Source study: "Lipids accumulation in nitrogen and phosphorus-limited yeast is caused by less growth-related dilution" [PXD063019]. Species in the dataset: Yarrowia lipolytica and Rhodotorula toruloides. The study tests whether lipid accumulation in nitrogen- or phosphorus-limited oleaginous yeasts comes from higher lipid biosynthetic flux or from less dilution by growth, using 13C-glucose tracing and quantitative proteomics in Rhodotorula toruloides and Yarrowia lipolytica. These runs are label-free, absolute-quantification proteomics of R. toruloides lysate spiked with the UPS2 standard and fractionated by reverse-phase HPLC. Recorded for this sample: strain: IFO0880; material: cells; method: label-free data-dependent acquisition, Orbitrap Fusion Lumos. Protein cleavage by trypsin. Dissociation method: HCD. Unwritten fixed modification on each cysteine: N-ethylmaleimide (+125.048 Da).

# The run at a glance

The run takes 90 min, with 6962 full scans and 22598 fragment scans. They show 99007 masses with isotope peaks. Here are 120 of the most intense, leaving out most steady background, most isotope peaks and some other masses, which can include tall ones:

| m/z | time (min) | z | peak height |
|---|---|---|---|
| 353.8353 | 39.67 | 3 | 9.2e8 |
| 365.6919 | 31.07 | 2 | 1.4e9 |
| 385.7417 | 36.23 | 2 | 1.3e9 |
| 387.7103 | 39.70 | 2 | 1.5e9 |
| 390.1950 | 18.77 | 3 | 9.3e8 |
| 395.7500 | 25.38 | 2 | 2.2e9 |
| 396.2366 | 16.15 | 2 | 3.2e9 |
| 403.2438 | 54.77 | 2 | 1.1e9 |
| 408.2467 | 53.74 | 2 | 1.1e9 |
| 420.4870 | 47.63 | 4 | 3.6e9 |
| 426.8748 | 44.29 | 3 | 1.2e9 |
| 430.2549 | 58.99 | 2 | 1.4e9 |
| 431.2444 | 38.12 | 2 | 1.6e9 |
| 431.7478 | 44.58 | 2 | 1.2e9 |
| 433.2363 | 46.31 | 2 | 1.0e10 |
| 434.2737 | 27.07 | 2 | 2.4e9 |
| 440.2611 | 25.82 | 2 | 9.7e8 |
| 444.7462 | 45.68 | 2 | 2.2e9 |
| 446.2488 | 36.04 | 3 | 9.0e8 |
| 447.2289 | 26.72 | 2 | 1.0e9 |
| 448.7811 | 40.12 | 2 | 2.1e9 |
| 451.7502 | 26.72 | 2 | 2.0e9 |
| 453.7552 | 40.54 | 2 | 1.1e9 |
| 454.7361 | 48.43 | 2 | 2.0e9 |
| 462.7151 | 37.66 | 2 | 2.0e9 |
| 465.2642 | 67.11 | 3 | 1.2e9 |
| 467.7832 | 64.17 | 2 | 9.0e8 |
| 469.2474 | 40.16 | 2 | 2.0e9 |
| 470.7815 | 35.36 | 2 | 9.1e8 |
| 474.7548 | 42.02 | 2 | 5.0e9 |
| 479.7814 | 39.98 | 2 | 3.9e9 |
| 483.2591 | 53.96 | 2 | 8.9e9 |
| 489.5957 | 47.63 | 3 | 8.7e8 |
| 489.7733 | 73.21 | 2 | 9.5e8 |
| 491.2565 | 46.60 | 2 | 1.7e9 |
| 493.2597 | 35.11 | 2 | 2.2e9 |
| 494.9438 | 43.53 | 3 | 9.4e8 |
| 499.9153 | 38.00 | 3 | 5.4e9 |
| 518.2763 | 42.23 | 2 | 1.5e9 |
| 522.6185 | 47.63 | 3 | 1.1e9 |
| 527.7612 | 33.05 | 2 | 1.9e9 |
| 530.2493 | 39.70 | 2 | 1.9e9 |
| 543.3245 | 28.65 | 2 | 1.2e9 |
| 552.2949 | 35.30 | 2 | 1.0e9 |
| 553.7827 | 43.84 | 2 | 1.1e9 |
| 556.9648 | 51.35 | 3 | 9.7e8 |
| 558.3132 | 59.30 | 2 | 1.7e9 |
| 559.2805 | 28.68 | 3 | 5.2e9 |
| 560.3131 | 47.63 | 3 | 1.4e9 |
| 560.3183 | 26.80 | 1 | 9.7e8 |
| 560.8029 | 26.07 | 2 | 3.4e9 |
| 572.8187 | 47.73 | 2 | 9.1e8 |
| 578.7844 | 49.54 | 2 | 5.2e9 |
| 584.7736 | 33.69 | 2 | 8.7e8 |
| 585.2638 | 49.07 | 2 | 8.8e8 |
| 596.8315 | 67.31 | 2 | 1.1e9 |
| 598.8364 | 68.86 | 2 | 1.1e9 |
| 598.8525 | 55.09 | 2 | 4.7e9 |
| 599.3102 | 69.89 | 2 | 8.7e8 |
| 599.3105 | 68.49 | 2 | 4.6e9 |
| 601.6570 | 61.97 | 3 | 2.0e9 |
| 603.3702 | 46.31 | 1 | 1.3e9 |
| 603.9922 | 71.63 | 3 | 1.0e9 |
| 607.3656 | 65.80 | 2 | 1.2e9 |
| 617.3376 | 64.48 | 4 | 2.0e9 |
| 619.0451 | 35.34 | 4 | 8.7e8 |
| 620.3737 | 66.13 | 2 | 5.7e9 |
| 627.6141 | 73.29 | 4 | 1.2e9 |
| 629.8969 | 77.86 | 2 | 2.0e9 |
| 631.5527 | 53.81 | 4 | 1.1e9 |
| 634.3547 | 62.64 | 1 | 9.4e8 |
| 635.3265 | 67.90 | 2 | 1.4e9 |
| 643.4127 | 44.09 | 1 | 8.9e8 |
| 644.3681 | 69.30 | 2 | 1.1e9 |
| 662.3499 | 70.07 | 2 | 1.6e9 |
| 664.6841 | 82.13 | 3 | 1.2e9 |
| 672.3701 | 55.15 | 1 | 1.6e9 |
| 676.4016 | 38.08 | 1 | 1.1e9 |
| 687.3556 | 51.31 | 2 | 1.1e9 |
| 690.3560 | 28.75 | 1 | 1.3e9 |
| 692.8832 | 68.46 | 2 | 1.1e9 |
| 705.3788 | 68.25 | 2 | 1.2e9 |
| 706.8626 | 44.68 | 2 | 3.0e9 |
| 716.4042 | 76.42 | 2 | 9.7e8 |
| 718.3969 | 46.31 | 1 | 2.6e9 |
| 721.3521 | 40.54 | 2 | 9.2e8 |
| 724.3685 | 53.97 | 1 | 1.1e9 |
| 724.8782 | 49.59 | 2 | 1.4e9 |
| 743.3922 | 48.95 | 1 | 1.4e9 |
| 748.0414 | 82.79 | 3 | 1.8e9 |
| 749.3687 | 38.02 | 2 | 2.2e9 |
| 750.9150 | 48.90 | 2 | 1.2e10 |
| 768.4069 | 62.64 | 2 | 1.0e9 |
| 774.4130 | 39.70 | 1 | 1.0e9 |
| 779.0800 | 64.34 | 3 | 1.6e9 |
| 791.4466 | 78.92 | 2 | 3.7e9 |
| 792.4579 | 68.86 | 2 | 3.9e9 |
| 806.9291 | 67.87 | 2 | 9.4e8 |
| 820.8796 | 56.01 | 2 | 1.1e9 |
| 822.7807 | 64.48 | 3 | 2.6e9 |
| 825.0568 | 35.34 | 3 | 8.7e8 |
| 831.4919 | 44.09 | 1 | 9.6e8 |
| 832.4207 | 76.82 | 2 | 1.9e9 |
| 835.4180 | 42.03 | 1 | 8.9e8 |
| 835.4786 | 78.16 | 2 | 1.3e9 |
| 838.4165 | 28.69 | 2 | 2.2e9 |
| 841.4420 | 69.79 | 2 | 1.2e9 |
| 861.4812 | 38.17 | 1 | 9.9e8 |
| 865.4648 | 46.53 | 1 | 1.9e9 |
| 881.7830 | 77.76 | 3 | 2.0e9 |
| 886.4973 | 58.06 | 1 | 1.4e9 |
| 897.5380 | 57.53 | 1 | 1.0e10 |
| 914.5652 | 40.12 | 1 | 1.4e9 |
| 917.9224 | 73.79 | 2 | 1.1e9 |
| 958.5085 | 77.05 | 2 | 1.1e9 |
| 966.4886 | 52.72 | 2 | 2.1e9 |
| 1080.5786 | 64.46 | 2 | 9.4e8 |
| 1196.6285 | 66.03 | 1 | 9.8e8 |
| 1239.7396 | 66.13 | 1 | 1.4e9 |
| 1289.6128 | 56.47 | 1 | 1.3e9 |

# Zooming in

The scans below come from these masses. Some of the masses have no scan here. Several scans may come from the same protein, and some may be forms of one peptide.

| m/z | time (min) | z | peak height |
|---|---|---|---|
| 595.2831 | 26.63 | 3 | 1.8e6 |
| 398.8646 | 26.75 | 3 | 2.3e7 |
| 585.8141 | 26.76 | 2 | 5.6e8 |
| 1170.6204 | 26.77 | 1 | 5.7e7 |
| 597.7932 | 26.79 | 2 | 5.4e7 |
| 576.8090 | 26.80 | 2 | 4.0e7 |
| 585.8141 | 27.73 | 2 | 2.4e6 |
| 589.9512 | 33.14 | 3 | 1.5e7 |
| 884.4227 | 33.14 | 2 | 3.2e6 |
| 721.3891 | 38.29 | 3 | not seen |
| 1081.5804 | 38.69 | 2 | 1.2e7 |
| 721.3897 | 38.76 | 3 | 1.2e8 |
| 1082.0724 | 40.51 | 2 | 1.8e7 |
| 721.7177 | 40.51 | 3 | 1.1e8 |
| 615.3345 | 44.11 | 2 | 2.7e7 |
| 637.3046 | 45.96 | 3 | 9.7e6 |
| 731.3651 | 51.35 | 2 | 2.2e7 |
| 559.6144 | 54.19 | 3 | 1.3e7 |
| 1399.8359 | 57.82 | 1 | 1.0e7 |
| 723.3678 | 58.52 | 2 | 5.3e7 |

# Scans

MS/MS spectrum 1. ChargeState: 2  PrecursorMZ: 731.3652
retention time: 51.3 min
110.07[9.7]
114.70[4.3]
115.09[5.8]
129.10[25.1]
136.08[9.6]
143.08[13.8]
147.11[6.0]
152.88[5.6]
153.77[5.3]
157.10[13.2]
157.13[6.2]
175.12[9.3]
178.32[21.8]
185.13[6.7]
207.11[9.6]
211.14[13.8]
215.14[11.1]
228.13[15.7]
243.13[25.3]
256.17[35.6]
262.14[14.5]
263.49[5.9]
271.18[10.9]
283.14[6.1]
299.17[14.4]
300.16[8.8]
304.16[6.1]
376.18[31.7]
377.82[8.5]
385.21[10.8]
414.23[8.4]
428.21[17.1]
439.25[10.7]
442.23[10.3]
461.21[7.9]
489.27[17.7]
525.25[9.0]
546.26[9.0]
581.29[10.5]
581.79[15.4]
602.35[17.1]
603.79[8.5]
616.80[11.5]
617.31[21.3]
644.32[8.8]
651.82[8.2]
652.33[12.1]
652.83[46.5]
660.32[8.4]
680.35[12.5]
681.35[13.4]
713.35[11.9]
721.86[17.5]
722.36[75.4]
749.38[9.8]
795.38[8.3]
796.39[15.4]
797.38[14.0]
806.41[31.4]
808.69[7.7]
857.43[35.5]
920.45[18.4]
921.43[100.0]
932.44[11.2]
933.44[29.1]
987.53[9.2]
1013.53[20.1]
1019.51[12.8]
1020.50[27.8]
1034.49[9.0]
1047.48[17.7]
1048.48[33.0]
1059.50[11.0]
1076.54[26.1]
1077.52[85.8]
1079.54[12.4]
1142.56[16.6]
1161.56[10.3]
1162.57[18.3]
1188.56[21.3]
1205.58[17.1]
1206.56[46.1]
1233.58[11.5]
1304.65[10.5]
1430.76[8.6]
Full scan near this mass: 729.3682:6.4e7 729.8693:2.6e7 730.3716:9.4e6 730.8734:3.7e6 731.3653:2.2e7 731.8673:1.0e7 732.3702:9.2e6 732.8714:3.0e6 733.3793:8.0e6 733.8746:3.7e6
Matched peaks:
921.43: y8
1077.52: y10
722.36: precursor-H2O++
1206.56: y11
256.17: b3
857.43: y8-CH4SO
376.18: y3
806.41: y7
1020.50: y9
243.13: int. IE
129.10: y1-H2O
1188.56: y11-H2O
1013.53: y10-CH4SO
489.27: y4
602.35: y5
1142.56: y11-CH4SO
228.13: int. LN
796.39: b9-CH4SO
262.14: y2
143.08: b2
157.10: int. GV
652.33: y12-NH3++ 13C
215.14: int. IE-CO
385.21: b4
442.23: b5
749.38: y6
300.16: int. IEG
603.79: y11++
414.23: a5
651.82: y12-NH3++
461.21: y8++
185.13: int. AI
157.13: int. AI-CO
147.11: y1
115.09: a2
Sequence: AAIEGVN(deam)GM(ox)LLNDK [98%]

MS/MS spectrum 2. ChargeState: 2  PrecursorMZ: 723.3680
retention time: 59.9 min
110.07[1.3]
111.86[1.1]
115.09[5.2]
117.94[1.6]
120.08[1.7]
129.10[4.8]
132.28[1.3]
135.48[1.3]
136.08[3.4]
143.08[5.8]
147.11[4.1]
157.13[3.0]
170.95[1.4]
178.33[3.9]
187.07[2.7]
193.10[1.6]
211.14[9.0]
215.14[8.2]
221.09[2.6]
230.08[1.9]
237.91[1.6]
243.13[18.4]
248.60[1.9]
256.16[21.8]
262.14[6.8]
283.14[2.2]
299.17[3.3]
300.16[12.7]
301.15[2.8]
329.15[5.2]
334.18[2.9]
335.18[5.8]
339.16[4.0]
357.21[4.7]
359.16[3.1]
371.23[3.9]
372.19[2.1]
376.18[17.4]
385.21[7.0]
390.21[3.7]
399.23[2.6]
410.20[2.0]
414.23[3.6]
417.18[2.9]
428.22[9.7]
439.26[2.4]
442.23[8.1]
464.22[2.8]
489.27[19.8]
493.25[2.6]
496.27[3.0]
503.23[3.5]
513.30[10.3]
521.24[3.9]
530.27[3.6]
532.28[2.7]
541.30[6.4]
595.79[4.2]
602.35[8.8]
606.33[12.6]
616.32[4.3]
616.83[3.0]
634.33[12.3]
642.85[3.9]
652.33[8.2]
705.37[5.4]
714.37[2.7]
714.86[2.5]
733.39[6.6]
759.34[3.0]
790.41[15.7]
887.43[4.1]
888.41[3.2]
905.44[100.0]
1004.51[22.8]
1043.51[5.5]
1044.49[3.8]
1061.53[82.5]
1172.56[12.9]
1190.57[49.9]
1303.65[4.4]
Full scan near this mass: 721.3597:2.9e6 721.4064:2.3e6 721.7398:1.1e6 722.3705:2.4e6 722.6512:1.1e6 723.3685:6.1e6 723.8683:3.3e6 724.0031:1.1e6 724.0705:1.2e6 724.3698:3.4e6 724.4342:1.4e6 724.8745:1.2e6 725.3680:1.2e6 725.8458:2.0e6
Compared with scan 1, this peptide measures about 15.99 Da lighter. Shared peaks include that scan's b3, b4, b5, y1, y2, y3, y4 and y5. Shifted by that mass: scan 1's y6 to 733.39, y7 to 790.41, y8 to 905.44, y9 to 1004.51, y10 to 1061.53.
Matched peaks:
905.44: y8
1061.53: y10
1190.57: y11
1004.51: y9
256.16: b3
489.27: y4
243.13: int. IE
376.18: y3
790.41: y7
1172.56: y11-H2O
300.16: int. IEG
513.30: a6
602.35: y5
215.14: int. IE-CO
652.33: y12++
442.23: b5
385.21: b4
262.14: y2
733.39: y6
541.30: b6
143.08: b2
1043.51: y10-H2O
115.09: a2
329.15: int. GVN(deam)G
129.10: y1-H2O
357.21: a4
1303.65: y12
595.79: y11++
147.11: y1
887.43: y8-H2O
1044.49: y10-NH3
414.23: a5
888.41: y8-NH3
359.16: y3-NH3
417.18: int. N(deam)GML
187.07: int. EG
714.37: precursor-H2O++
714.86: precursor-NH3++
230.08: int. ND
Sequence: AAIEGVN(deam)GMLLNDK [99%]

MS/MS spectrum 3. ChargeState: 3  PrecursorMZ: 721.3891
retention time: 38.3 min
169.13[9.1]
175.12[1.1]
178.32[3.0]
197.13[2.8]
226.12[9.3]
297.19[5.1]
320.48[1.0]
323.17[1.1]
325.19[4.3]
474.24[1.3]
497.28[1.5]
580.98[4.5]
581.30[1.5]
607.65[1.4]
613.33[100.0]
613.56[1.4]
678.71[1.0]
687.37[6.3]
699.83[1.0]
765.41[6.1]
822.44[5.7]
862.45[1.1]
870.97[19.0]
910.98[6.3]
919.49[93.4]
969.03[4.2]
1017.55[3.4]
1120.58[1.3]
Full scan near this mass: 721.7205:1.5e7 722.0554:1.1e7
Matched peaks:
919.49: y18++
870.97: y17++
226.12: b3
169.13: int. PV-CO
687.37: y13++
910.98: y18-NH3++
765.41: y15++
822.44: y16++
297.19: a4
325.19: b4
969.03: y19++
1017.55: y20++
197.13: int. PV
497.28: y4
1120.58: y11
323.17: int. QPP
862.45: y17-NH3++
175.12: y1
Sequence: GAPVPPNGVPRPAAQAGQPPQR [90%]

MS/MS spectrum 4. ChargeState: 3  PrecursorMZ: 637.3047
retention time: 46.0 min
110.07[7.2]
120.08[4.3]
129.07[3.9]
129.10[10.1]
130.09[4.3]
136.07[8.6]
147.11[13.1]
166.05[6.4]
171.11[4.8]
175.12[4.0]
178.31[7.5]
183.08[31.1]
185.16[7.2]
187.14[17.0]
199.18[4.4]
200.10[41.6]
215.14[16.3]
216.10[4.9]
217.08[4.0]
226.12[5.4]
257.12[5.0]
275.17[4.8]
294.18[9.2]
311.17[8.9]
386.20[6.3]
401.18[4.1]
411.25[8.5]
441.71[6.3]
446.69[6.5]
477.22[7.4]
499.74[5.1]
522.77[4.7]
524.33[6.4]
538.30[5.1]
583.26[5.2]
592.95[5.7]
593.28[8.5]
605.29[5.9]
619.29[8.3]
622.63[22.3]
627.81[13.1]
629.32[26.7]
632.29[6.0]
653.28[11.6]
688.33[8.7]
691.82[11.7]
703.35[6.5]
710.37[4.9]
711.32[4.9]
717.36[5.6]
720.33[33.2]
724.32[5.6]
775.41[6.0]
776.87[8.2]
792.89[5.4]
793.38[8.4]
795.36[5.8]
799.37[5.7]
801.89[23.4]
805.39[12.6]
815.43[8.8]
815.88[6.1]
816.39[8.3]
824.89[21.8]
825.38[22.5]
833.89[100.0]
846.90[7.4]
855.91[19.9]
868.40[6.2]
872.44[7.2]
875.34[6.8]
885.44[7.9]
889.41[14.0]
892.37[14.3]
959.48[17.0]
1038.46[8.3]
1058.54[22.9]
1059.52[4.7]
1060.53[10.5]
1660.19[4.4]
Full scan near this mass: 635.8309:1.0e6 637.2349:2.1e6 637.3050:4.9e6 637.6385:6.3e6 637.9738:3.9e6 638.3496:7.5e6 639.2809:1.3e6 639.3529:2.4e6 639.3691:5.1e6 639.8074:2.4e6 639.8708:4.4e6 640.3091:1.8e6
Matched peaks:
200.10: b2
183.08: b2-NH3
855.91: y17++
892.37: y8-NH3
147.11: y1
691.82: y13++
653.28: y5
129.10: y1-H2O
846.90: y17-H2O++
446.69: y8-NH3++
795.36: y7
799.37: b9-H2O
724.32: y6
257.12: b3
275.17: y2
130.09: y1-NH3
Sequence: AQGGLTAAM(ox)LANAAPQEQK with an aluminium ion in place of three protons (+23.958 Da) (unlocalised) [40%]

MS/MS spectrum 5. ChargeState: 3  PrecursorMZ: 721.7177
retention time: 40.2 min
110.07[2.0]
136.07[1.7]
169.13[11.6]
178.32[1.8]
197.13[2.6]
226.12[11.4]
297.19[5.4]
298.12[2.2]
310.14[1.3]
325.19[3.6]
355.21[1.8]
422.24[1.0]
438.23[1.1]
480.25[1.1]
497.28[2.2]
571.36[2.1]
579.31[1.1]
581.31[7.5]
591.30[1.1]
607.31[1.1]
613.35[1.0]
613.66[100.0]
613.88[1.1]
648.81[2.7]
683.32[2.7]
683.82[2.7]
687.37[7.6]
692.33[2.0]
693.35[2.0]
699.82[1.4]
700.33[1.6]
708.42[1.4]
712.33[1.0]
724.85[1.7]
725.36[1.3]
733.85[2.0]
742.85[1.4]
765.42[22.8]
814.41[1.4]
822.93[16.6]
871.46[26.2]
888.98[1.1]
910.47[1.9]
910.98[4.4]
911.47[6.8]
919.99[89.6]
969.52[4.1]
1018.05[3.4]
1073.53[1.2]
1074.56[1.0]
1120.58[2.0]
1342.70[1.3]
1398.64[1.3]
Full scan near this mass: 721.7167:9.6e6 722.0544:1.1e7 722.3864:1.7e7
Against scan 3, this peptide measures about 0.99 Da heavier. Recurring here: that scan's b3, b4, y4, y11, y13++ and y15++. Shifted by that mass, divided by the ion's charge: scan 3's y16++ to 822.93, y17++ to 871.46, y18++ to 919.99, y19++ to 969.52, y20++ to 1018.05.
Matched peaks:
919.99: y18++
871.46: y17++
765.42: y15++
822.93: y16++
169.13: int. PV-CO
226.12: b3
687.37: y13++
911.47: y18-NH3++
297.19: a4
969.52: y19++
325.19: b4
1018.05: y20++
197.13: int. PV
497.28: y4
1120.58: y11
814.41: y16-NH3++
310.14: int. PPN(deam)
480.25: y4-NH3
422.24: b5
Sequence: GAPVPPN(deam)GVPRPAAQAGQPPQR [90%]

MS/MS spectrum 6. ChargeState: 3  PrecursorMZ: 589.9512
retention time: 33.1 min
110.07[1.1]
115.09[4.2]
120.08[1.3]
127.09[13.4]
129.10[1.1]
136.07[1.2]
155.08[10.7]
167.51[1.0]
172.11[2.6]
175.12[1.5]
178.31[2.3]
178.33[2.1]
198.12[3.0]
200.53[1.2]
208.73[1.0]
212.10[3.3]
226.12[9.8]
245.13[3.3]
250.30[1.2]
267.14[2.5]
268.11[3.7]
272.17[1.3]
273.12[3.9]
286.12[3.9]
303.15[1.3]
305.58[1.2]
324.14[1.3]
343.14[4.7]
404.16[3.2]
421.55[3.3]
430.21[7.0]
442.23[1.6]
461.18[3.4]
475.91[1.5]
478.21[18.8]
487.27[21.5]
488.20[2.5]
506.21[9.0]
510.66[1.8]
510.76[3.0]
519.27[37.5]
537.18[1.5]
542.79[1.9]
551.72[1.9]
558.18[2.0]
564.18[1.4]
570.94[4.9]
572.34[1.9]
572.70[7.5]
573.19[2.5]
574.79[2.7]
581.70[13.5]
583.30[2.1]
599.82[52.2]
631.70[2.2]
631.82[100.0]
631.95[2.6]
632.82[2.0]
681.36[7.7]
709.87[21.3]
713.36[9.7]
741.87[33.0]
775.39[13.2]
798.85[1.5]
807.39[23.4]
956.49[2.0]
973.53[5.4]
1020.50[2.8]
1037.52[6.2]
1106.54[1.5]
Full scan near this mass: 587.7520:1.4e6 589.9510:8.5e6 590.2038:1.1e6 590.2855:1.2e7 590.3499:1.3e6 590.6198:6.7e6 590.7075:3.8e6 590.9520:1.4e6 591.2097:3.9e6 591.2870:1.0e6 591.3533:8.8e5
Matched peaks:
631.82: y12++
599.82: y12-CH4SO++
519.27: y10++
741.87: y14++
807.39: y15++
487.27: y10-CH4SO++
709.87: y14-CH4SO++
478.21: a5
127.09: a2
775.39: y15-CH4SO++
155.08: b2
226.12: int. PQ
713.36: y13++
506.21: b5
681.36: y13-CH4SO++
1037.52: y10
973.53: y10-CH4SO
570.94: y16+++
343.14: b4
286.12: b3
268.11: b3-H2O
212.10: int. GPG
510.76: y10-NH3++
198.12: int. PQ-CO
1020.50: y10-NH3
574.79: y11-NH3++
488.20: b5-H2O
583.30: y11++
442.23: y8++
175.12: y1
272.17: y2
136.07: immonium Y
Sequence: GPMGYPQPGPGGM(ox)PRPR [99%]

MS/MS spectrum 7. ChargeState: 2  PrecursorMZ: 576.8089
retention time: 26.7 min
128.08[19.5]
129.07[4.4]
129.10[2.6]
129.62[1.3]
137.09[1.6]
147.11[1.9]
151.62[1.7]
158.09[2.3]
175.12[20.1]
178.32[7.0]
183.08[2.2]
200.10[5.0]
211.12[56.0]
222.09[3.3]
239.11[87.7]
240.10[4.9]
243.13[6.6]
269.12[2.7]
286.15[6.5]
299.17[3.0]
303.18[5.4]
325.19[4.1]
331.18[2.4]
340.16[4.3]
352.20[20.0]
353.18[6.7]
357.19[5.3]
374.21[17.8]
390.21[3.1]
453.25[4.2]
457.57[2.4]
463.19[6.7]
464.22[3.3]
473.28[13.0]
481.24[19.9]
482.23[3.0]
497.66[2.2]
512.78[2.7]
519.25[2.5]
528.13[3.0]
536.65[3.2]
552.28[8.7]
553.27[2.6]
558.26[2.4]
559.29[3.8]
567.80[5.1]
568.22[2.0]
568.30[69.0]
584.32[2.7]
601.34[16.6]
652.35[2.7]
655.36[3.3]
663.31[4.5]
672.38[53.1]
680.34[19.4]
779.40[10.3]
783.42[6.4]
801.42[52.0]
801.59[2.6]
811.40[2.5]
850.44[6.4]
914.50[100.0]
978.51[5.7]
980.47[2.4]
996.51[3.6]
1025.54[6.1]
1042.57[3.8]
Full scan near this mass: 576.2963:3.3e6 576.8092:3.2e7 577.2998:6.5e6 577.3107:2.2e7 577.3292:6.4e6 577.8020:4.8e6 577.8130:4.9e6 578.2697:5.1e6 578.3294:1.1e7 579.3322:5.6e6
Matched peaks: none made
Sequence: no reliable match

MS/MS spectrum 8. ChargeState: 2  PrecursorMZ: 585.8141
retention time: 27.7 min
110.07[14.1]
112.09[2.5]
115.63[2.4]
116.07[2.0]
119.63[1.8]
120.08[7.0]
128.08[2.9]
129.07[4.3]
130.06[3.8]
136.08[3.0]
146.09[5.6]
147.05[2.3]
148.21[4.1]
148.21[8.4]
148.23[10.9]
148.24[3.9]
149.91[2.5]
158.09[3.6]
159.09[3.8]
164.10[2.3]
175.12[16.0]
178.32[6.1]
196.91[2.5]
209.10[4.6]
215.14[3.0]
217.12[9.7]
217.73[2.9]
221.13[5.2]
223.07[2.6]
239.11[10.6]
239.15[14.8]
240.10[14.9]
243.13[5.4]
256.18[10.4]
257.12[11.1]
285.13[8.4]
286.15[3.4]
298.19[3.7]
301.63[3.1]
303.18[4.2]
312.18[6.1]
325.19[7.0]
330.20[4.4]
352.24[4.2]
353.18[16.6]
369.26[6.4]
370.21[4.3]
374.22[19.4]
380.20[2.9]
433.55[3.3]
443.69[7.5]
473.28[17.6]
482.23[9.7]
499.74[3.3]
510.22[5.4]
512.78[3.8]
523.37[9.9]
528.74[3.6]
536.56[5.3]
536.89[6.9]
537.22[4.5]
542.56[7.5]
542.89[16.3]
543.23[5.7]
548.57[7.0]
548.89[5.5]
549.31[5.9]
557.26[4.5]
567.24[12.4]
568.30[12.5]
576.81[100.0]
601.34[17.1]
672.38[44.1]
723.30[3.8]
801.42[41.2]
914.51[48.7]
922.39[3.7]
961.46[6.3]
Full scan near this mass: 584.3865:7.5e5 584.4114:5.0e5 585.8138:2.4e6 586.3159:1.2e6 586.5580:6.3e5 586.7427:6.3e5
Matched peaks:
576.81: precursor-H2O++
914.51: y8
672.38: y6
801.42: y7
374.22: y3
473.28: y4
601.34: y5
353.18: b3-NH3
175.12: y1
240.10: b2-NH3
257.12: b2
239.11: b2-H2O
482.23: b4-NH3
243.13: int. LE
370.21: b3
303.18: y2
512.78: y9-H2O++
158.09: y1-NH3
215.14: int. LE-CO
112.09: immonium R-NH3
Sequence: QQLEAQVAQR [99%]

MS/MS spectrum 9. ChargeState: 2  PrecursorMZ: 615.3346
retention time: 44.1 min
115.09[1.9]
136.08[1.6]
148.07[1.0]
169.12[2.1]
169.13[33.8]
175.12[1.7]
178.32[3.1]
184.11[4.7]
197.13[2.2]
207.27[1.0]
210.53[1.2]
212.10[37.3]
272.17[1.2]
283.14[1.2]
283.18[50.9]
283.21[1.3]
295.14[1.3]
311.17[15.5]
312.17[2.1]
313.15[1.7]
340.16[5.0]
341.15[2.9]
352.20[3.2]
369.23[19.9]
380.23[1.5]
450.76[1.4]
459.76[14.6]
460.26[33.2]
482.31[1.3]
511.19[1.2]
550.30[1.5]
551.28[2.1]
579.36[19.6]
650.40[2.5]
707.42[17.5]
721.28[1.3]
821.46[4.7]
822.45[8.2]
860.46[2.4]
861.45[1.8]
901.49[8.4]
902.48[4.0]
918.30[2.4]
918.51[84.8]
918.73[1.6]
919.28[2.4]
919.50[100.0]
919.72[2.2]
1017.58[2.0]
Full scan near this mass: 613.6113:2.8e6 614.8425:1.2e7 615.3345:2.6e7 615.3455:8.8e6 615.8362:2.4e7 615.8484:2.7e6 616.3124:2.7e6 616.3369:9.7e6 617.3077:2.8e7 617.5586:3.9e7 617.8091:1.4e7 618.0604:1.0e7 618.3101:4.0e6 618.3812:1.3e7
Matched peaks:
919.50: y9
283.18: a4
212.10: b3
169.13: int. PV-CO
460.26: y9++
369.23: y3
579.36: y5
707.42: y7
311.17: b4
822.45: y8
184.11: a3
902.48: y9-NH3
352.20: y3-NH3
341.15: int. PN(deam)GA
650.40: y6
197.13: int. PV
551.28: int. PN(deam)GAPI
861.45: b10
175.12: y1
482.31: y4
272.17: y2
Sequence: GGPVPN(deam)GAPIPPR [98%]

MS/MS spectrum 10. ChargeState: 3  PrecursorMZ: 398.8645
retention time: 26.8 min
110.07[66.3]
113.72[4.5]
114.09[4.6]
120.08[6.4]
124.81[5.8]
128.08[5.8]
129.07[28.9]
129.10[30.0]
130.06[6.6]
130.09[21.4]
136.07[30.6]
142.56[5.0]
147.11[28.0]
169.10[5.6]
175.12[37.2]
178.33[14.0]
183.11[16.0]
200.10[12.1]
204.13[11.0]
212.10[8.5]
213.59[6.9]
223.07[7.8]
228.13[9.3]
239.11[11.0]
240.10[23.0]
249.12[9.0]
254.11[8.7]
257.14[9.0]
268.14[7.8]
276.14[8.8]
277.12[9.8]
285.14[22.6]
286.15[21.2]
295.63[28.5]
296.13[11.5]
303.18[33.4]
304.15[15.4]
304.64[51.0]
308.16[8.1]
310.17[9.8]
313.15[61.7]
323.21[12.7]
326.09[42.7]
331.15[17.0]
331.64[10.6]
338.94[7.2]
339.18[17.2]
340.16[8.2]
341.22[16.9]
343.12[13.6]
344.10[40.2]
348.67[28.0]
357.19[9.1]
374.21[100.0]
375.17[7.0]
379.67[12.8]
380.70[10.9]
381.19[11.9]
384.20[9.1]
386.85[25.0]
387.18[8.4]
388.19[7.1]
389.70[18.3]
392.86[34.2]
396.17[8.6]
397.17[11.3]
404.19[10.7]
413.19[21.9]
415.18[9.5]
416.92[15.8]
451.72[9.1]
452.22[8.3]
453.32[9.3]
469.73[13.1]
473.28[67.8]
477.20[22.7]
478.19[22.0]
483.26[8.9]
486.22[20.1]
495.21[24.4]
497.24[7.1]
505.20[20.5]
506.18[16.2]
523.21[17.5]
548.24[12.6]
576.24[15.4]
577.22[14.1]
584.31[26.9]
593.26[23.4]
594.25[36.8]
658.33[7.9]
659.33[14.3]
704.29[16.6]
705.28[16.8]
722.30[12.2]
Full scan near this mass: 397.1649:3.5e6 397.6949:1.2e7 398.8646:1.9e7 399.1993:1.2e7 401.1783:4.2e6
Against scan 8, the neutral mass is about 23.96 Da heavier. The peaks in common include scan 8's y1, y2, y3 and y4.
Matched peaks:
374.21: y3
473.28: y4
175.12: y1
594.25: b5
392.86: precursor-H2O+++
303.18: y2
584.31: y5-NH3
495.21: a4
240.10: b2-NH3
413.19: y7++
505.20: b4-H2O
523.21: b4
705.28: b6-NH3
704.29: b6-H2O
506.18: b4-NH3
576.24: b5-H2O
577.22: b5-NH3
469.73: y8++
722.30: b6
239.11: b2-H2O
404.19: y7-H2O++
357.19: y3-NH3
Sequence: QQLEAQVAQR and an aluminium ion in place of three protons (+23.958 Da), position not fixed by the fragments [90%]

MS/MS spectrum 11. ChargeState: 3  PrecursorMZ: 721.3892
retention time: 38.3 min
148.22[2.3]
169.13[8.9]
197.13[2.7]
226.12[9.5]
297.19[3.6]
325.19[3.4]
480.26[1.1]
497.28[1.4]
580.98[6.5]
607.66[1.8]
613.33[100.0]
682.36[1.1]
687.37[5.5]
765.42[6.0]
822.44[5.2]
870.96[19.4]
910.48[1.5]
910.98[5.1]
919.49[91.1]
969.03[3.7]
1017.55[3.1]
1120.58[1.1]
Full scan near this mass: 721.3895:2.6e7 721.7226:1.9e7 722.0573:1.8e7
Same precursor as scan 3 and at about the same time. Shared peaks include that scan's y11, y13++, y15++, y16++, y17++, y18++, y19++ and y20++.
Matched peaks:
919.49: y18++
870.96: y17++
226.12: b3
169.13: int. PV-CO
765.42: y15++
687.37: y13++
822.44: y16++
910.98: y18-NH3++
969.03: y19++
297.19: a4
325.19: b4
1017.55: y20++
197.13: int. PV
497.28: y4
1120.58: y11
682.36: y6
480.26: y4-NH3
Sequence: GAPVPPNGVPRPAAQAGQPPQR [90%]

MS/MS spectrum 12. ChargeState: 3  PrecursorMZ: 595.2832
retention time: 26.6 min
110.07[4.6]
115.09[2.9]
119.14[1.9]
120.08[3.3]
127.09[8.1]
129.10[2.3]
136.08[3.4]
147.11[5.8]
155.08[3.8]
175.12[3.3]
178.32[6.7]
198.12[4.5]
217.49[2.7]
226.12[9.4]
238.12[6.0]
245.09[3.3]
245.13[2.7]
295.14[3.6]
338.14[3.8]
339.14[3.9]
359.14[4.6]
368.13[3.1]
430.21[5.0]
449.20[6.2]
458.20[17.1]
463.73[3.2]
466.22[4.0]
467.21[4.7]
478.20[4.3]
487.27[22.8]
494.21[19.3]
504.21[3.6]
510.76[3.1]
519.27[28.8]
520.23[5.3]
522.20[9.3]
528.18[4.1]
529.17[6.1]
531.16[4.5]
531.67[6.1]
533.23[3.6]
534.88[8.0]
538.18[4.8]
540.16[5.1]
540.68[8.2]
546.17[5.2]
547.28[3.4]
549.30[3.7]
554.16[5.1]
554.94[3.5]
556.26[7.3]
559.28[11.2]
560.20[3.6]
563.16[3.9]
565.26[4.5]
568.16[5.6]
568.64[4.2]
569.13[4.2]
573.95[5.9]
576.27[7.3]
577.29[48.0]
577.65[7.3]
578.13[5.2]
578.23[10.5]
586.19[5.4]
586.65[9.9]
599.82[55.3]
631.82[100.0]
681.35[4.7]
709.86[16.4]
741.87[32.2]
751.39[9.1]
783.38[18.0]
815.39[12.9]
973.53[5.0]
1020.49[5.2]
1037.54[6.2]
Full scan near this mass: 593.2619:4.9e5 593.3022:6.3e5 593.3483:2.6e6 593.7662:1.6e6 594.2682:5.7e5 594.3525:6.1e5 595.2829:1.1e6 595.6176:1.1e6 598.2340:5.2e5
Against scan 6, this peptide measures about 16.00 Da heavier. Recurring here: that scan's b2, y1, y10, y10++, y12++ and y14++. Moved by the same mass, divided by the ion's charge: scan 6's b4 to 359.14, b5 to 522.20, y15++ to 815.39, y16+++ to 576.27.
Matched peaks:
631.82: y12++
599.82: y12-CH4SO++
741.87: y14++
519.27: y10++
487.27: y10-CH4SO++
494.21: a5
783.38: y15-CH4SO++
458.20: b5-CH4SO
709.86: y14-CH4SO++
815.39: y15++
522.20: b5
127.09: a2
576.27: y16+++
1037.54: y10
238.12: b3-CH4SO
573.95: precursor-CH4SO+++
1020.49: y10-NH3
973.53: y10-CH4SO
359.14: b4
155.08: b2
295.14: b4-CH4SO
136.08: immonium Y
175.12: y1
510.76: y10-NH3++
368.13: int. M(ox)GY
Sequence: GPM(ox)GYPQPGPGGM(ox)PRPR [90%]

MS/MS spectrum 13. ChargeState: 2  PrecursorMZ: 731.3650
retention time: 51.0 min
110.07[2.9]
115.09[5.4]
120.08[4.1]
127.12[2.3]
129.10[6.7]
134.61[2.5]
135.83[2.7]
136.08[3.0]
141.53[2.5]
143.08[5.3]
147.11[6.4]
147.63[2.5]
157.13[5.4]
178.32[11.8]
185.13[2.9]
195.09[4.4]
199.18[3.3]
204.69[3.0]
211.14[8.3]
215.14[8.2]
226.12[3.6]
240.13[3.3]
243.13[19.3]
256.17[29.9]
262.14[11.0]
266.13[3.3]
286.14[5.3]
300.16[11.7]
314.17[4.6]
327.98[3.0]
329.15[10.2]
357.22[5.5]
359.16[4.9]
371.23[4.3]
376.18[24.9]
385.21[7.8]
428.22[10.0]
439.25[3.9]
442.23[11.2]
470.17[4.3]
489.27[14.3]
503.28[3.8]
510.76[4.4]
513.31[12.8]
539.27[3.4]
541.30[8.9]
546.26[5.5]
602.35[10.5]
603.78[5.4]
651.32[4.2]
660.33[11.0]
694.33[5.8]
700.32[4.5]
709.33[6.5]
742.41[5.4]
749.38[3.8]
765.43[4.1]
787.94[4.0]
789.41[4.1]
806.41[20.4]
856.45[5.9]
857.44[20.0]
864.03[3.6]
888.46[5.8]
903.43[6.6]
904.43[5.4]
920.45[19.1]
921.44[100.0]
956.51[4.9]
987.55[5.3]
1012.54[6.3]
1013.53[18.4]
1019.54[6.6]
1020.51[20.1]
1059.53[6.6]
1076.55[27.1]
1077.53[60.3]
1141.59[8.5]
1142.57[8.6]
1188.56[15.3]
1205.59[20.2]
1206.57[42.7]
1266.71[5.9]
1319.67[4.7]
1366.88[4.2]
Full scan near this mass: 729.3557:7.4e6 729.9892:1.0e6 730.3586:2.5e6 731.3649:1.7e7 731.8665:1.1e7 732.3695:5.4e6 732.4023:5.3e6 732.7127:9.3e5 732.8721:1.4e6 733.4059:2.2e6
The same precursor as scan 1 and at about the same time. Shared peaks include that scan's y5, y6, y7, y8, y9, y10, y11 and y11++.
Matched peaks:
921.44: y8
1077.53: y10
1206.57: y11
256.17: b3
376.18: y3
806.41: y7
1020.51: y9
857.44: y8-CH4SO
243.13: int. IE
1013.53: y10-CH4SO
1188.56: y11-H2O
489.27: y4
513.31: a6
300.16: int. IEG
442.23: b5
262.14: y2
660.33: y12++
602.35: y5
329.15: int. GVN(deam)G
541.30: b6
1142.57: y11-CH4SO
215.14: int. IE-CO
385.21: b4
129.10: y1-H2O
903.43: y8-H2O
1059.53: y10-H2O
147.11: y1
357.22: a4
742.41: y7-CH4SO
603.78: y11++
115.09: a2
157.13: int. AI-CO
286.14: int. EGV
143.08: b2
956.51: y9-CH4SO
359.16: y3-NH3
1319.67: y12
314.17: int. AIE
510.76: y9++
651.32: y12-H2O++
749.38: y6
539.27: y10++
185.13: int. AI
Sequence: AAIEGVN(deam)GM(ox)LLNDK [99%]

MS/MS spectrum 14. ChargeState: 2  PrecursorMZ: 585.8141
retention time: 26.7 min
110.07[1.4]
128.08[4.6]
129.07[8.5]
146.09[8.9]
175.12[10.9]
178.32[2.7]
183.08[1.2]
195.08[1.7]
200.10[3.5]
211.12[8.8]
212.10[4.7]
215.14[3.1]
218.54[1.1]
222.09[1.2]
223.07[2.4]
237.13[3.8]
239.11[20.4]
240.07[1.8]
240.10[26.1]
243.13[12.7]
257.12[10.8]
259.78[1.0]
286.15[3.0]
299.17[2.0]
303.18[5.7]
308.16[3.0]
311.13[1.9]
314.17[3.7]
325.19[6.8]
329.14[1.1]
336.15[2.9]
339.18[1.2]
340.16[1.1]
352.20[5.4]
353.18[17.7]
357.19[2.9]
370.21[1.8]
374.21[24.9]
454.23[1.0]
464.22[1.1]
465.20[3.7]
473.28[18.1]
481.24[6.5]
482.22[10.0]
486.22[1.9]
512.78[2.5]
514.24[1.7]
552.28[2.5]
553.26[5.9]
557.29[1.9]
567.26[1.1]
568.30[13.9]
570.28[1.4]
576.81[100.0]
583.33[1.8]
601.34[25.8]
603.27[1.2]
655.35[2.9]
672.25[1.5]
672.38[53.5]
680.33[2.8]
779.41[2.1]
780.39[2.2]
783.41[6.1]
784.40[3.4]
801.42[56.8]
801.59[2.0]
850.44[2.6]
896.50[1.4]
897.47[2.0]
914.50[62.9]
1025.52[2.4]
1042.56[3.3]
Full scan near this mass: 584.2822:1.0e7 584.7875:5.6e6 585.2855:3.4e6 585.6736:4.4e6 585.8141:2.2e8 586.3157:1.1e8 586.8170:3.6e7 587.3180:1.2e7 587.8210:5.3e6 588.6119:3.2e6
The same precursor as scan 8. Recurring here: scan 8's y1, y2, y3, y4, y5, y6, y7 and y8.
Matched peaks:
576.81: precursor-H2O++
914.50: y8
801.42: y7
672.38: y6
240.10: b2-NH3
601.34: y5
374.21: y3
239.11: b2-H2O
473.28: y4
353.18: b3-NH3
243.13: int. LE
175.12: y1
257.12: b2
482.22: b4-NH3
481.24: b4-H2O
783.41: y7-H2O
553.26: b5-NH3
303.18: y2
352.20: b3-H2O
314.17: int. LEA
200.10: int. AQ
784.40: y7-NH3
1042.56: y9
215.14: int. LE-CO
286.15: y2-NH3
357.19: y3-NH3
655.35: y6-NH3
680.33: b6-H2O
850.44: b8-H2O
552.28: b5-H2O
512.78: y9-H2O++
780.39: b7-NH3
779.41: b7-H2O
299.17: int. AQV
897.47: y8-NH3
311.13: int. EAQ-H2O
370.21: b3
570.28: b5
329.14: int. EAQ
Sequence: QQLEAQVAQR [99%]

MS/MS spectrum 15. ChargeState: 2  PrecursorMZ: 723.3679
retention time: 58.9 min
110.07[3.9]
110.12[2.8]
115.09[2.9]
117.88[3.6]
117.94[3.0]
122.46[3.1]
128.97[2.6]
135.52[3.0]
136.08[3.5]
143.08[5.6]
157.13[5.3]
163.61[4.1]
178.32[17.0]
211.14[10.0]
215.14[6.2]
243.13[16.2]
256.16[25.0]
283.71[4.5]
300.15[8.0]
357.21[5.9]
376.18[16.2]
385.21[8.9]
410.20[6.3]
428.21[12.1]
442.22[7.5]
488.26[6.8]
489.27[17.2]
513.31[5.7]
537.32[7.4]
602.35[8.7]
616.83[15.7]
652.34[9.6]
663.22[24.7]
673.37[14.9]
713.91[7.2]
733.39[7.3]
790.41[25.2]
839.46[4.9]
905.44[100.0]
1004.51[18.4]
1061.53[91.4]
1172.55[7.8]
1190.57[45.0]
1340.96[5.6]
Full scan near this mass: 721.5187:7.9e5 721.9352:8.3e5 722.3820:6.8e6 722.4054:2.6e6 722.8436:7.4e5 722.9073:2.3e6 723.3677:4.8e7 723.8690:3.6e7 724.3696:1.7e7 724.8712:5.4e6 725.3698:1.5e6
The same precursor as scan 2. The peaks in common include that scan's y5, y6, y7, y8, y9, y10, y11 and y12++.
Matched peaks:
905.44: y8
1061.53: y10
1190.57: y11
790.41: y7
256.16: b3
1004.51: y9
489.27: y4
243.13: int. IE
376.18: y3
652.34: y12++
385.21: b4
602.35: y5
300.15: int. IEG
1172.55: y11-H2O
442.22: b5
733.39: y6
215.14: int. IE-CO
357.21: a4
143.08: b2
115.09: a2
Sequence: AAIEGVN(deam)GMLLNDK [99%]

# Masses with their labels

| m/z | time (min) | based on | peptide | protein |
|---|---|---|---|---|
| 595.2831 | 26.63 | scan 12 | GPM(ox)GYPQPGPGGM(ox)PRPR | Polyadenylate-binding protein (A0A2T0A8G4) |
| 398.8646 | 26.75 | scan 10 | QQLEAQVAQR and an aluminium ion in place of three protons (+23.958 Da), position not fixed by the fragments | Polyadenylate-binding protein (A0A2T0A8G4) |
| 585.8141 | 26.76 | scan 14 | QQLEAQVAQR | Polyadenylate-binding protein (A0A2T0A8G4) |
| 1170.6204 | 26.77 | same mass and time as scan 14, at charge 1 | QQLEAQVAQR | Polyadenylate-binding protein (A0A2T0A8G4) |
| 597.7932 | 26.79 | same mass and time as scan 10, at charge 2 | QQLEAQVAQR and an aluminium ion in place of three protons (+23.958 Da), position not fixed by the fragments | Polyadenylate-binding protein (A0A2T0A8G4) |
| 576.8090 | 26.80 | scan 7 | not assigned | - |
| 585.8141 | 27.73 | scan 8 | QQLEAQVAQR | Polyadenylate-binding protein (A0A2T0A8G4) |
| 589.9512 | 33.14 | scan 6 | GPMGYPQPGPGGM(ox)PRPR | Polyadenylate-binding protein (A0A2T0A8G4) |
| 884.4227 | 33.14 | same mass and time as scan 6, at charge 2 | GPMGYPQPGPGGM(ox)PRPR | Polyadenylate-binding protein (A0A2T0A8G4) |
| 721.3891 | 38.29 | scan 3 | GAPVPPNGVPRPAAQAGQPPQR | Polyadenylate-binding protein (A0A2T0A8G4) |
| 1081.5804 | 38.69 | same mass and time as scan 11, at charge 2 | GAPVPPNGVPRPAAQAGQPPQR | Polyadenylate-binding protein (A0A2T0A8G4) |
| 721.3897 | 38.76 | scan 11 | GAPVPPNGVPRPAAQAGQPPQR | Polyadenylate-binding protein (A0A2T0A8G4) |
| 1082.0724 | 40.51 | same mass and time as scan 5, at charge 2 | GAPVPPN(deam)GVPRPAAQAGQPPQR | Polyadenylate-binding protein (A0A2T0A8G4) |
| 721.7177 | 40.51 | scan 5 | GAPVPPN(deam)GVPRPAAQAGQPPQR | Polyadenylate-binding protein (A0A2T0A8G4) |
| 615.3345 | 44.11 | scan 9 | GGPVPN(deam)GAPIPPR | Polyadenylate-binding protein (A0A2T0A8G4) |
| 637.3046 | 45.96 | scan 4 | AQGGLTAAM(ox)LANAAPQEQK with an aluminium ion in place of three protons (+23.958 Da) (unlocalised) (only a guess) | Polyadenylate-binding protein (A0A2T0A8G4), if the peptide is right |
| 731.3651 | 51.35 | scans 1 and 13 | AAIEGVN(deam)GM(ox)LLNDK | Polyadenylate-binding protein (A0A2T0A8G4) |
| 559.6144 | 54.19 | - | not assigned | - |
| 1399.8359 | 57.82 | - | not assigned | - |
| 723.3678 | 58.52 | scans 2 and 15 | AAIEGVN(deam)GMLLNDK | Polyadenylate-binding protein (A0A2T0A8G4) |

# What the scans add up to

- Scans 1, 2, 3, 5, 6, 8, 9, 10, 11, 12, 13, 14 and 15: 5 peptides of Polyadenylate-binding protein (AAT19DRAFT_14549, A0A2T0A8G4). These scans cover residues 216-229, 440-449, 488-504 and 567-601 of its 715 residues. Scan 4 may belong here too.